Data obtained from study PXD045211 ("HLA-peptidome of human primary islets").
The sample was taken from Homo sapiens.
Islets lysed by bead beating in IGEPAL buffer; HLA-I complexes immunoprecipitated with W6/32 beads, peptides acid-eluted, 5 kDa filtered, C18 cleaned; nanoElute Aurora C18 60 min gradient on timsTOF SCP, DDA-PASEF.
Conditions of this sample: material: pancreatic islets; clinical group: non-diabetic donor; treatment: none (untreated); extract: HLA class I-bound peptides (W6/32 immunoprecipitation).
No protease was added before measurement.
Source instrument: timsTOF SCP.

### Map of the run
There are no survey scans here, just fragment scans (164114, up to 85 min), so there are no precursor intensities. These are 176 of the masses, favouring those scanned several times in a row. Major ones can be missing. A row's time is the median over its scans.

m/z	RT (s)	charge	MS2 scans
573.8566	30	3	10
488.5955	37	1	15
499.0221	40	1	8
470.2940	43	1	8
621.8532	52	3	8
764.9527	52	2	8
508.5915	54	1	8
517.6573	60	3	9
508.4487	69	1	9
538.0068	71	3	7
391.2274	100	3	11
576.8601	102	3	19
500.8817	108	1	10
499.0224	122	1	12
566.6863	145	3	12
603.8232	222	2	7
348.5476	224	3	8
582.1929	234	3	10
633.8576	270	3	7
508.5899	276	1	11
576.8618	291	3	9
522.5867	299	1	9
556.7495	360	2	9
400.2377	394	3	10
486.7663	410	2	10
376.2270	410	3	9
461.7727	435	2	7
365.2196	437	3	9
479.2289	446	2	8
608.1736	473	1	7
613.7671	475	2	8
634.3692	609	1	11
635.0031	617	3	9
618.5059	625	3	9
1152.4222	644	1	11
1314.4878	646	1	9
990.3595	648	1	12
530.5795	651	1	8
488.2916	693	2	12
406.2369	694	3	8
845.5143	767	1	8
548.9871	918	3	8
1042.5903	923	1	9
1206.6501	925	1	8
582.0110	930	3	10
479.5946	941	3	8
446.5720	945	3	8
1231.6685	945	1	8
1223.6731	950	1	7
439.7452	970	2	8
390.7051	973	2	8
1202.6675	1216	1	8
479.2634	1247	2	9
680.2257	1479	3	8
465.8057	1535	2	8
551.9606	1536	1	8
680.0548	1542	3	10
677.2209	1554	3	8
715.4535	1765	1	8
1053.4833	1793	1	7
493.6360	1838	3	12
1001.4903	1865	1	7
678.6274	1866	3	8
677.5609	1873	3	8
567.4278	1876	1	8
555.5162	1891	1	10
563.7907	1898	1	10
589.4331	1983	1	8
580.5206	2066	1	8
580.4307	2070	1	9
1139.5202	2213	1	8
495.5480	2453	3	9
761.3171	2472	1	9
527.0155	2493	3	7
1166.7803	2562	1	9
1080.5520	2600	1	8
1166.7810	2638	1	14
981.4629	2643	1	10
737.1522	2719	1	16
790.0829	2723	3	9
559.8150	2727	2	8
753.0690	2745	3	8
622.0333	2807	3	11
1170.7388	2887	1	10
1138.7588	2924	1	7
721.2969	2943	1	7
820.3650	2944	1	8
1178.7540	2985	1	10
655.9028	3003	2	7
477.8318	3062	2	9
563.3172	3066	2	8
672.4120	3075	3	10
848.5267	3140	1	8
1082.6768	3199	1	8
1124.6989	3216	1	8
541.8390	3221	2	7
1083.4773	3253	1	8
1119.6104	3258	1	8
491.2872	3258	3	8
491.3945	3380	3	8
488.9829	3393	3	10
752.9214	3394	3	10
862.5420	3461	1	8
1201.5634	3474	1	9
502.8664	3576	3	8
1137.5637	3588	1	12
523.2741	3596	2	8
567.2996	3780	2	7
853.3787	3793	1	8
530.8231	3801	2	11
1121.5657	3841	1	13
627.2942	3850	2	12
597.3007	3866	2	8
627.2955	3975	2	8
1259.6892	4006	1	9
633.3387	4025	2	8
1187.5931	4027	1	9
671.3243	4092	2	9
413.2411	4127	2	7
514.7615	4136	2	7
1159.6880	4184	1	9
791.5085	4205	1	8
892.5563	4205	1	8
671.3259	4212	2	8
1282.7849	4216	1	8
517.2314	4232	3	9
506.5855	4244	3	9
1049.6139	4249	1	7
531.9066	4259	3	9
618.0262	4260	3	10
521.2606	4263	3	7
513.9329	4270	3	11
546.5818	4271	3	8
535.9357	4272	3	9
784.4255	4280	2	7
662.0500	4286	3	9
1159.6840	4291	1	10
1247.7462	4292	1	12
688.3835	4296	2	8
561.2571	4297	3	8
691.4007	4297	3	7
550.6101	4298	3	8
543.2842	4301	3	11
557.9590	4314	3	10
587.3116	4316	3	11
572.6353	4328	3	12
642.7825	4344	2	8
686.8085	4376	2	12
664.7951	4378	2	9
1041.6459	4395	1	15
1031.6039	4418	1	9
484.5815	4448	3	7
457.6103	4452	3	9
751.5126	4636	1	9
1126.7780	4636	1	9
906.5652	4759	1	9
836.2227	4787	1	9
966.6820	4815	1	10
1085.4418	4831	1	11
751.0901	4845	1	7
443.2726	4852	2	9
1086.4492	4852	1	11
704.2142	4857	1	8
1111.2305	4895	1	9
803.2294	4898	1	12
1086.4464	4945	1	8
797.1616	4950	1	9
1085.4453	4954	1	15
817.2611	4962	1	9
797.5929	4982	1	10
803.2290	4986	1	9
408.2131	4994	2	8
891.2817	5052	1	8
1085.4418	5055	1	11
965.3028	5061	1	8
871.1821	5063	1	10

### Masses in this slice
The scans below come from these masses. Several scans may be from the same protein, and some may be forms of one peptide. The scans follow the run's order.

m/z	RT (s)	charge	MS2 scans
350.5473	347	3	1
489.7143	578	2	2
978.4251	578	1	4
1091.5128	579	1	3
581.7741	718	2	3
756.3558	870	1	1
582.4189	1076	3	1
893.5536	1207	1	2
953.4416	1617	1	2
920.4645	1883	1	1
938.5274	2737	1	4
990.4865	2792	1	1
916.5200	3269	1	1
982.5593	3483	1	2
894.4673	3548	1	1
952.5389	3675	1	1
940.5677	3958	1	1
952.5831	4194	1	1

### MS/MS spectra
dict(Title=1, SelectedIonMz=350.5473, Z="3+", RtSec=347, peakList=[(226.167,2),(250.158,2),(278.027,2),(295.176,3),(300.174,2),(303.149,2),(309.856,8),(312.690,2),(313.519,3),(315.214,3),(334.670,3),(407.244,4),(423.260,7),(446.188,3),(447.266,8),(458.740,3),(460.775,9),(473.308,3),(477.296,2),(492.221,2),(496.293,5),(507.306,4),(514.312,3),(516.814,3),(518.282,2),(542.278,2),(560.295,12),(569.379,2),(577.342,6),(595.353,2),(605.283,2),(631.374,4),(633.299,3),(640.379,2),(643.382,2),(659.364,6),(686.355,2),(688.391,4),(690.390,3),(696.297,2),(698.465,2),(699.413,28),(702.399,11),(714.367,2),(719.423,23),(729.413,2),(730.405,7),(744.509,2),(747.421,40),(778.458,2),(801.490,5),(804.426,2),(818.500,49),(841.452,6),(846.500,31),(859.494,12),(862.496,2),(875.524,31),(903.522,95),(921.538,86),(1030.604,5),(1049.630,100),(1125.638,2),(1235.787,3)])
Assignment: RTYRVAVGK
Reliability: confident
Protein: Chymotrypsin-C (CTRC, Q99895)
What each peak is: 1049.630 -> precursor, 903.522 -> b8, 818.500 -> a7, 747.421 -> b6, 875.524 -> y8-H2O, 846.500 -> b7, 560.295 -> b4-NH3, 447.266 -> y8++, 730.405 -> b6-NH3, 577.342 -> b4, 659.364 -> b5-NH3, 473.308 -> y5, 315.214 -> y6++, 729.413 -> b6-H2O

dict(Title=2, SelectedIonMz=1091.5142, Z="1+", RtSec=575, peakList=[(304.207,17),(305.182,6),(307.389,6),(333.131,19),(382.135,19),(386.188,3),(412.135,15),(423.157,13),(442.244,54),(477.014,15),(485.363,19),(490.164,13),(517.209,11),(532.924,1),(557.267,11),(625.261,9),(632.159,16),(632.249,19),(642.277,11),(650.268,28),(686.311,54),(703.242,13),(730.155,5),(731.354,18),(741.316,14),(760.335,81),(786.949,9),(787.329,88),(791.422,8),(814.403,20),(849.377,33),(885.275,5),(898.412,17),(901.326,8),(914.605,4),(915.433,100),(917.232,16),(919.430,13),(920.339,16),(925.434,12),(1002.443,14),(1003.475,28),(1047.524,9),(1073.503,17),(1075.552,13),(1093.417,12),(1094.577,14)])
Assignment: LEYEDHKSA
Reliability: confident
Protein: Heterogeneous nuclear ribonucleoprotein R (HNRNPR, O43390)
What each peak is: 915.433 -> b7, 787.329 -> b6, 686.311 -> y6, 442.244 -> y4, 849.377 -> y7, 650.268 -> b5, 632.249 -> b5-H2O, 382.135 -> int(EDH), 1073.503 -> precursor-H2O, 1002.443 -> b8, 557.267 -> y5, 305.182 -> y3

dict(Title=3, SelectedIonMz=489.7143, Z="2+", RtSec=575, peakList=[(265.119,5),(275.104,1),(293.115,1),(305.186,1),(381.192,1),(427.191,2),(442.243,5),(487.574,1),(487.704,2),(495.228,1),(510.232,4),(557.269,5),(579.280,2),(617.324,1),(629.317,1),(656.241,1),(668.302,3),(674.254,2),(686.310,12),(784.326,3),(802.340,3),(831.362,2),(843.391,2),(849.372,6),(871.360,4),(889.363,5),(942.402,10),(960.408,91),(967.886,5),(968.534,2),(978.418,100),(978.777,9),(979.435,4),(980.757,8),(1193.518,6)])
Relative to scan 2, this peptide measures about 113.09 Da lighter. The peaks in common include scan 2's y3, y4, y5, y6 and y7. Moved by the same mass: scan 2's b7 to 802.340 (b6 here), b8 to 889.363 (b7 here).
Assignment: EYEDHKSA
Reliability: confident
Protein: Heterogeneous nuclear ribonucleoprotein R (HNRNPR, O43390)
What each peak is: 978.418 -> precursor, 686.310 -> y6, 849.372 -> y7, 889.363 -> b7, 265.119 -> a2, 557.269 -> y5, 442.243 -> y4, 871.360 -> b7-H2O, 979.435 -> precursor 13C, 668.302 -> y6-H2O, 784.326 -> b6-H2O, 802.340 -> b6, 674.254 -> b5, 831.362 -> y7-H2O, 656.241 -> b5-H2O, 293.115 -> b2, 305.186 -> y3, 275.104 -> b2-H2O

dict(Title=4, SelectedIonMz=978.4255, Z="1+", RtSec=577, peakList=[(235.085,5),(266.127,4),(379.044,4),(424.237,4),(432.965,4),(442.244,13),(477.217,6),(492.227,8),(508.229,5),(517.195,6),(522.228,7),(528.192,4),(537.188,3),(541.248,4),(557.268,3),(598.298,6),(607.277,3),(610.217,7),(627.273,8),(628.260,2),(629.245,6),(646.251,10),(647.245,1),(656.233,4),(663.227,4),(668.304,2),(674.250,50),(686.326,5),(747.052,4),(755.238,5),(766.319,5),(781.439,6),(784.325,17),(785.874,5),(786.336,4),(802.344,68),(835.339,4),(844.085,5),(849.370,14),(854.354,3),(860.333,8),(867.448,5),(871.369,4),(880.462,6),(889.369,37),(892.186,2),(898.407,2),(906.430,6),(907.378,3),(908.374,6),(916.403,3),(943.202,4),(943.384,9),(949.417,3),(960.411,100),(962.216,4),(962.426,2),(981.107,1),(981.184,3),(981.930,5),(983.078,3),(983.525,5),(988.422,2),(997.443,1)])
Same neutral mass as scan 3, in a different charge state and at about the same time. Shared peaks include scan 3's b5, b6, b7, y4, y5, y6 and y7.
Assignment: EYEDHKSA
Reliability: confident
Protein: Heterogeneous nuclear ribonucleoprotein R (HNRNPR, O43390)
What each peak is: 960.411 -> precursor-H2O, 802.344 -> b6, 674.250 -> b5, 889.369 -> b7, 784.325 -> b6-H2O, 849.370 -> y7, 442.244 -> y4, 646.251 -> a5, 686.326 -> y6, 871.369 -> b7-H2O, 656.233 -> b5-H2O, 424.237 -> y4-H2O, 557.268 -> y5, 537.188 -> b4, 668.304 -> y6-H2O, 647.245 -> a5 13C

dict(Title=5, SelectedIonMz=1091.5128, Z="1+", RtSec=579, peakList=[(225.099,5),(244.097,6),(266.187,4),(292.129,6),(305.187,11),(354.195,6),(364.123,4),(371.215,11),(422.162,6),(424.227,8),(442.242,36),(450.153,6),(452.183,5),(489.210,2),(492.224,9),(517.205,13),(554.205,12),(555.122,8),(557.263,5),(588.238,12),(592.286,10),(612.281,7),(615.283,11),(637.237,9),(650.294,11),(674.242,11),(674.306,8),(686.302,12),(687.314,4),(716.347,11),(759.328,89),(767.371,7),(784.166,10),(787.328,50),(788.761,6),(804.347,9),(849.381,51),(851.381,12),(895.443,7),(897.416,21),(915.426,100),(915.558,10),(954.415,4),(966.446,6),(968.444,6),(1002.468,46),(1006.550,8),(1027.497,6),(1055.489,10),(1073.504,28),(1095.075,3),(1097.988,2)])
The same precursor as scan 2 and at about the same time. Shared peaks include scan 2's b6, b7, y3, y4, y5, y6 and y7.
Assignment: LEYEDHKSA
Reliability: confident
Protein: Heterogeneous nuclear ribonucleoprotein R (HNRNPR, O43390)
What each peak is: 915.426 -> b7, 759.328 -> a6, 849.381 -> y7, 787.328 -> b6, 1002.468 -> b8, 442.242 -> y4, 1073.504 -> precursor-H2O, 897.416 -> b7-H2O, 686.302 -> y6, 305.187 -> y3, 424.227 -> y4-H2O, 422.162 -> int(EYE), 557.263 -> y5, 687.314 -> y6 13C

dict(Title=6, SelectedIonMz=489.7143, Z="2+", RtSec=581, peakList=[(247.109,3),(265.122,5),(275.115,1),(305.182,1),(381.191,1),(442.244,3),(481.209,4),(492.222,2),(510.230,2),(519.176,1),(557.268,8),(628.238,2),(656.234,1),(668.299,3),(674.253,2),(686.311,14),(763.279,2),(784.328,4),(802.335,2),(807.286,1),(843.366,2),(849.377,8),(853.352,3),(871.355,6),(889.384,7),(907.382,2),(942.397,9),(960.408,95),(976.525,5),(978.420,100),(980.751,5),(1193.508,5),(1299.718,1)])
The same precursor as scan 3 and at about the same time. The peaks in common include that scan's b5, b6, y3, y4, y5, y6 and y7.
Assignment: EYEDHKSA
Reliability: confident
Protein: Heterogeneous nuclear ribonucleoprotein R (HNRNPR, O43390)
What each peak is: 978.420 -> precursor, 686.311 -> y6, 849.377 -> y7, 557.268 -> y5, 889.384 -> b7, 871.355 -> b7-H2O, 265.122 -> a2, 784.328 -> b6-H2O, 481.209 -> precursor-NH3++, 668.299 -> y6-H2O, 442.244 -> y4, 510.230 -> int(EDHK), 674.253 -> b5, 802.335 -> b6, 656.234 -> b5-H2O, 519.176 -> b4-H2O, 305.182 -> y3, 381.191 -> int(DHK)

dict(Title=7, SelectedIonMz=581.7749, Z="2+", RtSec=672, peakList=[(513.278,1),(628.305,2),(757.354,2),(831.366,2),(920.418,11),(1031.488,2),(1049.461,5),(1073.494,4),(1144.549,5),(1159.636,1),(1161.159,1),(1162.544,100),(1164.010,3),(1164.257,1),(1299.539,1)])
Compared with scan 2, the neutral mass is about 71.03 Da heavier. Moved by the same mass: scan 2's b8 to 1073.494 (b9 here), y4 to 513.278 (y5 here), y5 to 628.305 (y6 here), y6 to 757.354 (y7 here), y7 to 920.418 (y8 here).
Assignment: LEYEDHKSAA
Reliability: confident
Protein: Heterogeneous nuclear ribonucleoprotein R (HNRNPR, O43390)
What each peak is: 1162.544 -> precursor, 920.418 -> y8, 1049.461 -> y9, 1073.494 -> b9, 628.305 -> y6, 757.354 -> y7, 513.278 -> y5

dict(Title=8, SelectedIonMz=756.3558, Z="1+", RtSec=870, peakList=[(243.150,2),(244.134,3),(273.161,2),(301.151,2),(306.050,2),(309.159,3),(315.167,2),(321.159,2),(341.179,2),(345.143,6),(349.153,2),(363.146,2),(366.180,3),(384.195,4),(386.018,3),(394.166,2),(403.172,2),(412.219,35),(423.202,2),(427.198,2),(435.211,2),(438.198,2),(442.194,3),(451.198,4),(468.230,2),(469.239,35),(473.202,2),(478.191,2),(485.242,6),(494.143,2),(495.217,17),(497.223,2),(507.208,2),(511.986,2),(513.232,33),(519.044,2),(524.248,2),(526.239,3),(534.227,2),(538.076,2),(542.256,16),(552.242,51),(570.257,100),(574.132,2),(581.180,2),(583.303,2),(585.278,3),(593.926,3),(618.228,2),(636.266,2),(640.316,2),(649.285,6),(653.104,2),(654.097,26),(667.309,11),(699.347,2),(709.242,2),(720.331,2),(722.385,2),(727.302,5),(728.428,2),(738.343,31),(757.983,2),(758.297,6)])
Assignment: GETGPAGPA
Reliability: likely
Other possibilities: AGESPAGPA (unlikely); TGEGPAGAP (unlikely)
Protein: Collagen alpha-1(I) chain (COL1A1, P02452) (or a close relative), if the peptide is right
What each peak is under the best match: 570.257 -> b7, 552.242 -> b7-H2O, 412.219 -> y5, 469.239 -> y6, 513.232 -> b6, 738.343 -> precursor-H2O, 495.217 -> b6-H2O, 542.256 -> a7, 667.309 -> b8, 345.143 -> b4, 649.285 -> b8-H2O, 485.242 -> a6, 244.134 -> y3, 442.194 -> b5, 699.347 -> y8, 315.167 -> y4

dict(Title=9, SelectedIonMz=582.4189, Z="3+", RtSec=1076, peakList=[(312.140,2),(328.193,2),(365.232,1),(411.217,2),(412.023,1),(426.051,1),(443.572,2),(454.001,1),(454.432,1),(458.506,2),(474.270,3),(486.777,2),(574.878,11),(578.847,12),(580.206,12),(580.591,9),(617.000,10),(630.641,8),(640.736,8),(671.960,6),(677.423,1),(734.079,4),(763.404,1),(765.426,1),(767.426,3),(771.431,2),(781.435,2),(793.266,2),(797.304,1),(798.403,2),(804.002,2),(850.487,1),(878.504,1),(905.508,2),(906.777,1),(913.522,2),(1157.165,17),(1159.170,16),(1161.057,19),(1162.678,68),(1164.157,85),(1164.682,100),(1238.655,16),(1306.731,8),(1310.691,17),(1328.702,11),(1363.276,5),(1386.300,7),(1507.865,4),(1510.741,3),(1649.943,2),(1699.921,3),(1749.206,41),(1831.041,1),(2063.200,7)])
Assignment: unknown

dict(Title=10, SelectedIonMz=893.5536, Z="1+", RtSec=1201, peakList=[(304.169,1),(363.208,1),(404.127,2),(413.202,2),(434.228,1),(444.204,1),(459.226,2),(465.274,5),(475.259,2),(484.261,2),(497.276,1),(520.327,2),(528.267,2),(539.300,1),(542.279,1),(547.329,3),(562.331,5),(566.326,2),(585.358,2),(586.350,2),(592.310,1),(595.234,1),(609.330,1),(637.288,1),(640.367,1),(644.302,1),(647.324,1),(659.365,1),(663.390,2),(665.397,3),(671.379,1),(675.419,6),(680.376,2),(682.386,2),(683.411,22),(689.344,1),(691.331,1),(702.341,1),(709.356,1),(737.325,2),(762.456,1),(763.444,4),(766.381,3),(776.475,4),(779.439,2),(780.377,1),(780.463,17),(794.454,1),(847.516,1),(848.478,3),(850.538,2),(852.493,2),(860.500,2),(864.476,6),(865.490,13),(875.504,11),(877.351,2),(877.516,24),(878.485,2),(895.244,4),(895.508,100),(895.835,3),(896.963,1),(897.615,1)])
Assignment: LPPPAAKTV
Reliability: confident
Protein: E3 ubiquitin-protein ligase RNF181 (RNF181, Q9P0P0)
What each peak is: 683.411 -> y7, 780.463 -> y8, 675.419 -> b7, 562.331 -> int(PPPAAK), 776.475 -> b8, 763.444 -> y8-NH3, 665.397 -> y7-H2O, 547.329 -> b6, 566.326 -> int(PPAAKT), 586.350 -> y6, 762.456 -> y8-H2O, 363.208 -> int(PPPA)

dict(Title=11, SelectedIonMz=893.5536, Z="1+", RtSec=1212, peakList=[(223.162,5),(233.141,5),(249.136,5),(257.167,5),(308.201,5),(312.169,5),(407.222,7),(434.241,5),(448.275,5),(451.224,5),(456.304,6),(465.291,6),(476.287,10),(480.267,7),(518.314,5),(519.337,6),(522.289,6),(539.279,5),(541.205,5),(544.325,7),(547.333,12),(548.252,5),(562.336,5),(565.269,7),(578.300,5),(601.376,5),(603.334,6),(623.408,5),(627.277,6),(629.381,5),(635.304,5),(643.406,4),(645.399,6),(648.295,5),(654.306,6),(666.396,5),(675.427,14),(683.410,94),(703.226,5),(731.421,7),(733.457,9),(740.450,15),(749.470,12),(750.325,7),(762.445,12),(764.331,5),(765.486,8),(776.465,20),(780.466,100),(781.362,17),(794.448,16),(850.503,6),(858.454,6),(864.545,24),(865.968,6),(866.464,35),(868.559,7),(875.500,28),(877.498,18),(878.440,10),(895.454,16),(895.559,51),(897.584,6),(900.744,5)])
Same precursor as scan 10 and at about the same time. Recurring here: scan 10's b6, b7, b8, y7 and y8.
Assignment: LPPPAAKTV
Reliability: confident
Protein: E3 ubiquitin-protein ligase RNF181 (RNF181, Q9P0P0)
What each peak is: 780.466 -> y8, 683.410 -> y7, 776.465 -> b8, 675.427 -> b7, 762.445 -> y8-H2O, 547.333 -> b6, 476.287 -> b5, 519.337 -> a6, 465.291 -> int(PPAAK), 666.396 -> y7-NH3, 562.336 -> int(PPPAAK), 308.201 -> b3, 434.241 -> int(PPPAA)

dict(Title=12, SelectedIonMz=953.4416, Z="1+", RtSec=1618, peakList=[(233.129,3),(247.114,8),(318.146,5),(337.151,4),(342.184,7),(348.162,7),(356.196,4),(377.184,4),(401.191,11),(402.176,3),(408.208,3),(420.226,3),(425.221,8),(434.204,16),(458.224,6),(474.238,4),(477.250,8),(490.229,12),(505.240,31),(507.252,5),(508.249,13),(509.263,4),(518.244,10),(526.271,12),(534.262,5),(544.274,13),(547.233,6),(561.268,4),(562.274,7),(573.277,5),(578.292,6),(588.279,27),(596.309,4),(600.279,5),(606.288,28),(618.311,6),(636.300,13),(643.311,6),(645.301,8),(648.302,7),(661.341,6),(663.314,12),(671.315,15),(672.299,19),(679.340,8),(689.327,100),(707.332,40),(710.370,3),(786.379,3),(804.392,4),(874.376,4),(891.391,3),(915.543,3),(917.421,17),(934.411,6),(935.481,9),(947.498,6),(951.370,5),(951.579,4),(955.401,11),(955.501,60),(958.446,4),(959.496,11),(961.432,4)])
Assignment: YAAQATTPM
Reliability: confident
Protein: RNA-binding protein 14 (RBM14, Q96PK6)
What each peak is: 689.327 -> b7-H2O, 707.332 -> b7, 505.240 -> b5, 606.288 -> b6, 588.279 -> b6-H2O, 434.204 -> b4, 247.114 -> y2, 477.250 -> a5, 679.340 -> a7, 348.162 -> y3, 648.302 -> y6, 578.292 -> a6, 804.392 -> b8, 786.379 -> b8-H2O

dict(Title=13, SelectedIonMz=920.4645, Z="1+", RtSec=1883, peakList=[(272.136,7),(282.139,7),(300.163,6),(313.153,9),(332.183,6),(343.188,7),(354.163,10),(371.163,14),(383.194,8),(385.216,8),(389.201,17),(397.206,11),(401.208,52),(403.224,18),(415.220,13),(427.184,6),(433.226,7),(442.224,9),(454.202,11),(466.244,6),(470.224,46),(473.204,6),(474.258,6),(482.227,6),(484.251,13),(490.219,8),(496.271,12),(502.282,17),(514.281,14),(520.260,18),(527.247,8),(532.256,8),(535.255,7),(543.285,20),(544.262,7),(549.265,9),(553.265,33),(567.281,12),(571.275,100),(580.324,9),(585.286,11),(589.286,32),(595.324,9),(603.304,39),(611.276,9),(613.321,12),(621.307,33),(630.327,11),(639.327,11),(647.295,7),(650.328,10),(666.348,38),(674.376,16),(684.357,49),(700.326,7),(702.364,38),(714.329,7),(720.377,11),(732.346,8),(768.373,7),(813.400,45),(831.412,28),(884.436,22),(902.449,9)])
Assignment: AEVTSTLEA
Reliability: confident
Protein: HEAT repeat-containing protein 1 (HEATR1, Q9H583)
What each peak is: 571.275 -> b6-H2O, 401.208 -> b4, 684.357 -> b7-H2O, 470.224 -> b5-H2O, 813.400 -> b8-H2O, 603.304 -> y6-H2O, 702.364 -> b7, 621.307 -> y6, 589.286 -> b6, 831.412 -> b8, 403.224 -> int(TSTL), 520.260 -> y5, 389.201 -> int(VTST), 674.376 -> a7, 415.220 -> y4-H2O, 720.377 -> y7, 902.449 -> precursor-H2O, 383.194 -> b4-H2O, 433.226 -> y4, 300.163 -> b3, 332.183 -> y3

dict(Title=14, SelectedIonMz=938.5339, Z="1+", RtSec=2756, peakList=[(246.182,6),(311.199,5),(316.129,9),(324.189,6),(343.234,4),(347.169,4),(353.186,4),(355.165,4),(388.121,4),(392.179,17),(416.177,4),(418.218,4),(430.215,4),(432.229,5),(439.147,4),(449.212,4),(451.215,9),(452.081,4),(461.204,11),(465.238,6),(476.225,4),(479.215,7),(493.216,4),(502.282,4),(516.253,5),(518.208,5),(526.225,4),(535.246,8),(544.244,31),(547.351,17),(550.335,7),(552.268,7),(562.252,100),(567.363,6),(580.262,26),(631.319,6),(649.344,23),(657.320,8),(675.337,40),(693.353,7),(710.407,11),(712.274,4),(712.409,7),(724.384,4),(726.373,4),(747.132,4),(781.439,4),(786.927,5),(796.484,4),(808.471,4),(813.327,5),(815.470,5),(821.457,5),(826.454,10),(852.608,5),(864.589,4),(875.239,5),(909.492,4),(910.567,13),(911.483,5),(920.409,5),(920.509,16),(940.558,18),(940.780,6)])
Assignment: DLYSTIKV
Reliability: confident
Protein: Long-chain-fatty-acid--CoA ligase 1 (ACSL1, P33121)
What each peak is: 562.252 -> b5-H2O, 675.337 -> b6-H2O, 580.262 -> b5, 392.179 -> b3, 547.351 -> y5, 920.509 -> precursor-H2O, 461.204 -> b4-H2O, 710.407 -> y6, 451.215 -> a4, 693.353 -> b6, 552.268 -> a5, 479.215 -> b4, 246.182 -> y2, 465.238 -> int(LYST), 821.457 -> b7, 343.234 -> int(TIK)

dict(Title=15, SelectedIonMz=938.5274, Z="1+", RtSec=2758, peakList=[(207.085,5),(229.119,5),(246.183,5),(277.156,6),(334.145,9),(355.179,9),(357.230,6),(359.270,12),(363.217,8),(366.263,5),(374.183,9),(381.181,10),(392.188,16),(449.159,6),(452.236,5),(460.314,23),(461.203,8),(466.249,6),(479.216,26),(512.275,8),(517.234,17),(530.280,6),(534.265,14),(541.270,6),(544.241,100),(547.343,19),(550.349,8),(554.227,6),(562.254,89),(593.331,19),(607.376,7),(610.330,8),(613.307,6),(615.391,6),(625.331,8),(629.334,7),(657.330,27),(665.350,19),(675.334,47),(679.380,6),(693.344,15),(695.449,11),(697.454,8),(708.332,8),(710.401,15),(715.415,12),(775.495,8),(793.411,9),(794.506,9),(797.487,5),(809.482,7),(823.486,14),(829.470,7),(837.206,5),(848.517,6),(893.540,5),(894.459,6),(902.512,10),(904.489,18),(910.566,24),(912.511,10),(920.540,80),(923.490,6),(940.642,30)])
Same precursor as scan 14 and at about the same time. Recurring here: that scan's b3, b4, b6, y2, y5 and y6.
Assignment: DLYSTIKV
Reliability: confident
Protein: Long-chain-fatty-acid--CoA ligase 1 (ACSL1, P33121)
What each peak is: 562.254 -> b5-H2O, 920.540 -> precursor-H2O, 675.334 -> b6-H2O, 479.216 -> b4, 460.314 -> y4, 547.343 -> y5, 665.350 -> a6, 392.188 -> b3, 693.344 -> b6, 710.401 -> y6, 823.486 -> y7, 359.270 -> y3, 461.203 -> b4-H2O, 246.183 -> y2, 229.119 -> b2

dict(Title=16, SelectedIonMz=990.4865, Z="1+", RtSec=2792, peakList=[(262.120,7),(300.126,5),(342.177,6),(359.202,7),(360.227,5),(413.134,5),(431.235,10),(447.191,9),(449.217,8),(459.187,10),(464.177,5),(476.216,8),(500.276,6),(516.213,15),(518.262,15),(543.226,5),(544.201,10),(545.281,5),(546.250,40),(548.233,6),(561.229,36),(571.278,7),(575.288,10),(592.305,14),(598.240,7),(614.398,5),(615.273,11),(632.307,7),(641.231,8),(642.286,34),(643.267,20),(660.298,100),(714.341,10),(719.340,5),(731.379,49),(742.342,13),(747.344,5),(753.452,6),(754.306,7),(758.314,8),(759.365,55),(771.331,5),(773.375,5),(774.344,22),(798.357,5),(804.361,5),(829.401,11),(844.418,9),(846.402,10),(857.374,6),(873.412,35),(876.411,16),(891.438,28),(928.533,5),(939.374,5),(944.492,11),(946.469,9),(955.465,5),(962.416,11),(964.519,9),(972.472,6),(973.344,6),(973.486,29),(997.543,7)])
Assignment: VPSDFNVNV
Reliability: probable
Protein: Keratin, type I cytoskeletal 23 (KRT23, Q9C075) (or a close relative), a common contaminant
What each peak is: 660.298 -> b6, 759.365 -> b7, 731.379 -> a7, 546.250 -> b5, 561.229 -> int(PSDFN), 873.412 -> b8, 642.286 -> b6-H2O, 973.486 -> precursor-NH3, 891.438 -> y8, 643.267 -> b6-NH3, 518.262 -> a5, 592.305 -> y5, 742.342 -> b7-NH3, 575.288 -> y5-NH3, 447.191 -> int(PSDF), 476.216 -> int(DFNV), 262.120 -> int(FN), 632.307 -> a6, 972.472 -> precursor-H2O, 464.177 -> int(SDFN)

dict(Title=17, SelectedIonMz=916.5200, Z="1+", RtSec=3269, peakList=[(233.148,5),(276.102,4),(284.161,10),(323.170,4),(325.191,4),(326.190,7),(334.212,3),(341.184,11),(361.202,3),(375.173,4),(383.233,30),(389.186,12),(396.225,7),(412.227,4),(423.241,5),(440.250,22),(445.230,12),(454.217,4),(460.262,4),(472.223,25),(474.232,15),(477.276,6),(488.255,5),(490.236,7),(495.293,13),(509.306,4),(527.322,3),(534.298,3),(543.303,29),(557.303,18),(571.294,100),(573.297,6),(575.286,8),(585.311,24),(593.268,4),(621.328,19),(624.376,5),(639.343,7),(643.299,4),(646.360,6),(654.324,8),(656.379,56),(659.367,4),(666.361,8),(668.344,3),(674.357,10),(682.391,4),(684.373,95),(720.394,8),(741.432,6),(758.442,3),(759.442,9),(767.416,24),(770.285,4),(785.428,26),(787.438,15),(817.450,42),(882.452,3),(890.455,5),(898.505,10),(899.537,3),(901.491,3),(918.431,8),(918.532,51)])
Assignment: VPVSGMITI
Reliability: confident
Protein: Nuclear transcription factor Y subunit alpha (NFYA, P23511)
What each peak is: 571.294 -> b6, 684.373 -> b7, 656.379 -> a7, 817.450 -> y8, 383.233 -> b4, 543.303 -> a6, 785.428 -> b8, 472.223 -> int(PVSGM), 767.416 -> b8-H2O, 585.311 -> int(PVSGMI), 440.250 -> b5, 621.328 -> y6, 389.186 -> int(SGMI), 341.184 -> int(PVSG), 898.505 -> precursor-H2O, 284.161 -> int(PVS), 720.394 -> y7, 666.361 -> b7-H2O, 477.276 -> y4, 233.148 -> y2, 276.102 -> int(SGM), 375.173 -> int(VSGM), 534.298 -> y5

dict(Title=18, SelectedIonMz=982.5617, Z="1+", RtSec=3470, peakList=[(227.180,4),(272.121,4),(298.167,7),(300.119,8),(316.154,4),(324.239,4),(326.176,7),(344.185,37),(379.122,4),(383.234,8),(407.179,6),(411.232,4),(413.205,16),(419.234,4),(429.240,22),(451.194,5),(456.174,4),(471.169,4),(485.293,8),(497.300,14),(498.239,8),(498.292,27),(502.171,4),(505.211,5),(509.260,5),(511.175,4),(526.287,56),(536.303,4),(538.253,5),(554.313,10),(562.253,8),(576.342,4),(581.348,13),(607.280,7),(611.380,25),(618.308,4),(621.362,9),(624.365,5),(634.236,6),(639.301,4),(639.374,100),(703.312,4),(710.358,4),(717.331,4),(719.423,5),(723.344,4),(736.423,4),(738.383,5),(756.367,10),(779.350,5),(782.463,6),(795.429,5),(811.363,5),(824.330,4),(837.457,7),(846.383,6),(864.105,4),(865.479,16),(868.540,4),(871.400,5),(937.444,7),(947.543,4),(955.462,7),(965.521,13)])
Assignment: LLSDPIPEV
Reliability: confident
Protein: Regulatory-associated protein of mTOR (RPTOR, Q8N122)
What each peak is: 639.374 -> b6, 526.287 -> b5, 344.185 -> y3, 498.292 -> a5, 611.380 -> a6, 429.240 -> b4, 413.205 -> int(LSDP), 865.479 -> b8, 965.521 -> precursor-NH3, 554.313 -> y5, 756.367 -> y7, 621.362 -> b6-H2O, 300.119 -> int(SDP), 326.176 -> y3-H2O, 738.383 -> y7-H2O, 536.303 -> y5-H2O, 316.154 -> int(LSD), 736.423 -> b7, 227.180 -> b2, 411.232 -> b4-H2O

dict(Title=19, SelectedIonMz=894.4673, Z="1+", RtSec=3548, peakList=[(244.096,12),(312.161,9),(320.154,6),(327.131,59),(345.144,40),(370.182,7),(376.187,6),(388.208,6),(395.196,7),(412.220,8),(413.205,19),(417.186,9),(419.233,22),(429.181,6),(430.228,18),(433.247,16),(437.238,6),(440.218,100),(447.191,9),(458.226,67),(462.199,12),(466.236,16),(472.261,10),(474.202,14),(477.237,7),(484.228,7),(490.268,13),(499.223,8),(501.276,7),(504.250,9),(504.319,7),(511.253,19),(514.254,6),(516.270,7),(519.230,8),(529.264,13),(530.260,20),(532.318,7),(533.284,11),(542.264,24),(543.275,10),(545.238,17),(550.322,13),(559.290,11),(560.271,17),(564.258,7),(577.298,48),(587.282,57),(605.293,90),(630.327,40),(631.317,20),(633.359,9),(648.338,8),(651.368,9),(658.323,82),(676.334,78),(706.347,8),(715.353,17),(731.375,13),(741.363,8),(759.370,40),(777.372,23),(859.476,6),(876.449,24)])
Assignment: DGATLFATV
Reliability: confident
Protein: Histone acetyltransferase type B catalytic subunit (HAT1, O14929)
What each peak is: 440.218 -> b5-H2O, 605.293 -> b6, 658.323 -> b7-H2O, 676.334 -> b7, 458.226 -> b5, 327.131 -> b4-H2O, 587.282 -> b6-H2O, 577.298 -> a6, 759.370 -> b8-H2O, 345.144 -> b4, 876.449 -> precursor-H2O, 777.372 -> b8, 419.233 -> y4-H2O, 430.228 -> a5, 433.247 -> int(ATLF), 550.322 -> y5, 244.096 -> b3, 633.359 -> y6-H2O, 651.368 -> y6, 648.338 -> a7, 532.318 -> y5-H2O, 437.238 -> y4

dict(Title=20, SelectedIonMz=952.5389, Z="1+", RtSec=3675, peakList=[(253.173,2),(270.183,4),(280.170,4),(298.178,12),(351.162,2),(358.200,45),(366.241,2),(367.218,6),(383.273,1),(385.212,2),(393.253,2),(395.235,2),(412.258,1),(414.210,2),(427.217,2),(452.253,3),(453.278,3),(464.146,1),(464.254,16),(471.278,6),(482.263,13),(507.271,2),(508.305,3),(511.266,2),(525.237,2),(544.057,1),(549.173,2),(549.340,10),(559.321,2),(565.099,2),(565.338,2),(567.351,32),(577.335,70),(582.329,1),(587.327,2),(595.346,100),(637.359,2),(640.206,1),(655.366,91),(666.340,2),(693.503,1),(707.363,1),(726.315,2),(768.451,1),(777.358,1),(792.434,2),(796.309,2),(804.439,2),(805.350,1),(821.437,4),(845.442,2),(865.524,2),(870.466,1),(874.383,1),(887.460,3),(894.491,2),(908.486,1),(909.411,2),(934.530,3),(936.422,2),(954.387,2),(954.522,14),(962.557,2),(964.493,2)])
Assignment: SPIPSIPEI
Reliability: confident
Protein: Ankyrin repeat and BTB/POZ domain-containing protein 2 (ABTB2, Q8N961)
What each peak is: 595.346 -> b6, 655.366 -> y6, 577.335 -> b6-H2O, 358.200 -> y3, 567.351 -> a6, 464.254 -> b5-H2O, 482.263 -> b5, 298.178 -> b3, 471.278 -> y4, 270.183 -> a3, 821.437 -> b8, 453.278 -> y4-H2O, 934.530 -> precursor-H2O, 395.235 -> b4, 637.359 -> y6-H2O, 427.217 -> int(SIPE), 865.524 -> y8, 768.451 -> y7

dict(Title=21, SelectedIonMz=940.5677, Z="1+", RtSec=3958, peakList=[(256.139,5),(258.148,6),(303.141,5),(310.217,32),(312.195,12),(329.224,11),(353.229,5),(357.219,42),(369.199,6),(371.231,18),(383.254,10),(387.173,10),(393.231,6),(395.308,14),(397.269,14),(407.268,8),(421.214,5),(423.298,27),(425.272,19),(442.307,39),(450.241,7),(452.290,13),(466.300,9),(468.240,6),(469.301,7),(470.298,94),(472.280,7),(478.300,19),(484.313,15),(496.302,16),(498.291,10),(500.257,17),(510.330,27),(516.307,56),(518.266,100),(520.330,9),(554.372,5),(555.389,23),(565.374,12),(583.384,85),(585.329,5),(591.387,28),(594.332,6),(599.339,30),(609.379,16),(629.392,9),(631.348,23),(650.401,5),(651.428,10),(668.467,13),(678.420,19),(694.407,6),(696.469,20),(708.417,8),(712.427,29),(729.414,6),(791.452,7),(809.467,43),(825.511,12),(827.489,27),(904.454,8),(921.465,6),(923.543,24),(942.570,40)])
Assignment: IPVLPASMI
Reliability: confident
Protein: DENN domain-containing protein 2B (DENND2B, P78524) (or a close relative)
What each peak is: 518.266 -> y5, 809.467 -> b8, 310.217 -> b3, 591.387 -> b6, 827.489 -> y8, 423.298 -> b4, 923.543 -> precursor-NH3, 631.348 -> y6, 678.420 -> b7, 478.300 -> int(PVLPA), 500.257 -> y5-H2O, 395.308 -> a4, 387.173 -> int(PASM), 407.268 -> int(PVLP), 791.452 -> b8-H2O, 421.214 -> y4

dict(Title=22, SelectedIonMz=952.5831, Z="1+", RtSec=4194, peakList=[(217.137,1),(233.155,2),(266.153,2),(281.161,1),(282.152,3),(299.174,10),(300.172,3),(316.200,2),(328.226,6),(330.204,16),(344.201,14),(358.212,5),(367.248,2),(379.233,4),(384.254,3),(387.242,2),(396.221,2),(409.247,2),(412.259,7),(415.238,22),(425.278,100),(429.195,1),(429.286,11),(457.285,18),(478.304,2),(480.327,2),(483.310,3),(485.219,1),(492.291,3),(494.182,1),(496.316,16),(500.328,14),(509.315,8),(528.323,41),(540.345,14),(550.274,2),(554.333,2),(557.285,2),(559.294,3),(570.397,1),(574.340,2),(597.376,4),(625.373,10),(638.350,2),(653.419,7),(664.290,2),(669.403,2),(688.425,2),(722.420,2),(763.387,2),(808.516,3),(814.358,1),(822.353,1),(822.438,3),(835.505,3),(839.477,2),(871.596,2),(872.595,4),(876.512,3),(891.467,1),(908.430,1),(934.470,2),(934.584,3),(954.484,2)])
Assignment: IPFVAPPLV
Reliability: confident
Protein: Transmembrane protein 69 (TMEM69, Q5SWH9)
What each peak is: 425.278 -> y4, 528.323 -> b5, 415.238 -> int(PFVA), 457.285 -> b4, 496.316 -> y5, 344.201 -> int(PFV), 500.328 -> a5, 429.286 -> a4, 625.373 -> b6, 328.226 -> y3, 358.212 -> b3, 597.376 -> a6, 379.233 -> int(APPL), 934.584 -> precursor-H2O, 835.505 -> b8, 266.153 -> int(APP), 722.420 -> b7
Likely also present: NAIIPLPTI, 1+, precursor 951.60. Ions: 233.155 -> y2, 299.174 -> b3, 330.204 -> y3, 412.259 -> b4, 509.315 -> b5, 540.345 -> y5, 653.419 -> y6

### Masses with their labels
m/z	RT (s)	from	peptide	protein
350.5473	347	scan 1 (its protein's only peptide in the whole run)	RTYRVAVGK	CTRC (rests on one peptide)
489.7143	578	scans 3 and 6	EYEDHKSA	HNRNPR
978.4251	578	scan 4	EYEDHKSA	HNRNPR
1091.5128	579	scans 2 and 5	LEYEDHKSA	HNRNPR
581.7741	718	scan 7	LEYEDHKSAA	HNRNPR
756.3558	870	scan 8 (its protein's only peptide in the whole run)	GETGPAGPA (uncertain)	COL1A1 (or a close relative), if the peptide is right (rests on one peptide)
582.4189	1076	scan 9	unknown	-
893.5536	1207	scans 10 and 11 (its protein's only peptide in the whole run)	LPPPAAKTV	RNF181 (rests on one peptide)
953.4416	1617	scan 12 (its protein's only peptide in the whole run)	YAAQATTPM	RBM14 (rests on one peptide)
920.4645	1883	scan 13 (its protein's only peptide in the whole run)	AEVTSTLEA	HEATR1 (rests on one peptide)
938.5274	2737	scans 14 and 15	DLYSTIKV	ACSL1
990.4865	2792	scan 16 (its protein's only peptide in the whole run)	VPSDFNVNV	KRT23 (or a close relative), a contaminant (rests on one peptide)
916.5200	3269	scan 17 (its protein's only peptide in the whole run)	VPVSGMITI	NFYA (rests on one peptide)
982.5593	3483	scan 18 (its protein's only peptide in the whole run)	LLSDPIPEV	RPTOR (rests on one peptide)
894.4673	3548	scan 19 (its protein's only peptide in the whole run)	DGATLFATV	HAT1 (rests on one peptide)
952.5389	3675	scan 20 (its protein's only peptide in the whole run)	SPIPSIPEI	ABTB2 (rests on one peptide)
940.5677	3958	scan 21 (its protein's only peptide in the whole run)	IPVLPASMI	DENND2B (or a close relative) (rests on one peptide)
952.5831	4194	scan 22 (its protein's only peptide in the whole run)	IPFVAPPLV	TMEM69 (rests on one peptide)

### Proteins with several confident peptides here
- Scans 2, 3, 4, 5, 6 and 7: 3 peptides of Heterogeneous nuclear ribonucleoprotein R (HNRNPR, O43390). These scans cover residues 294-303 of its 633 residues.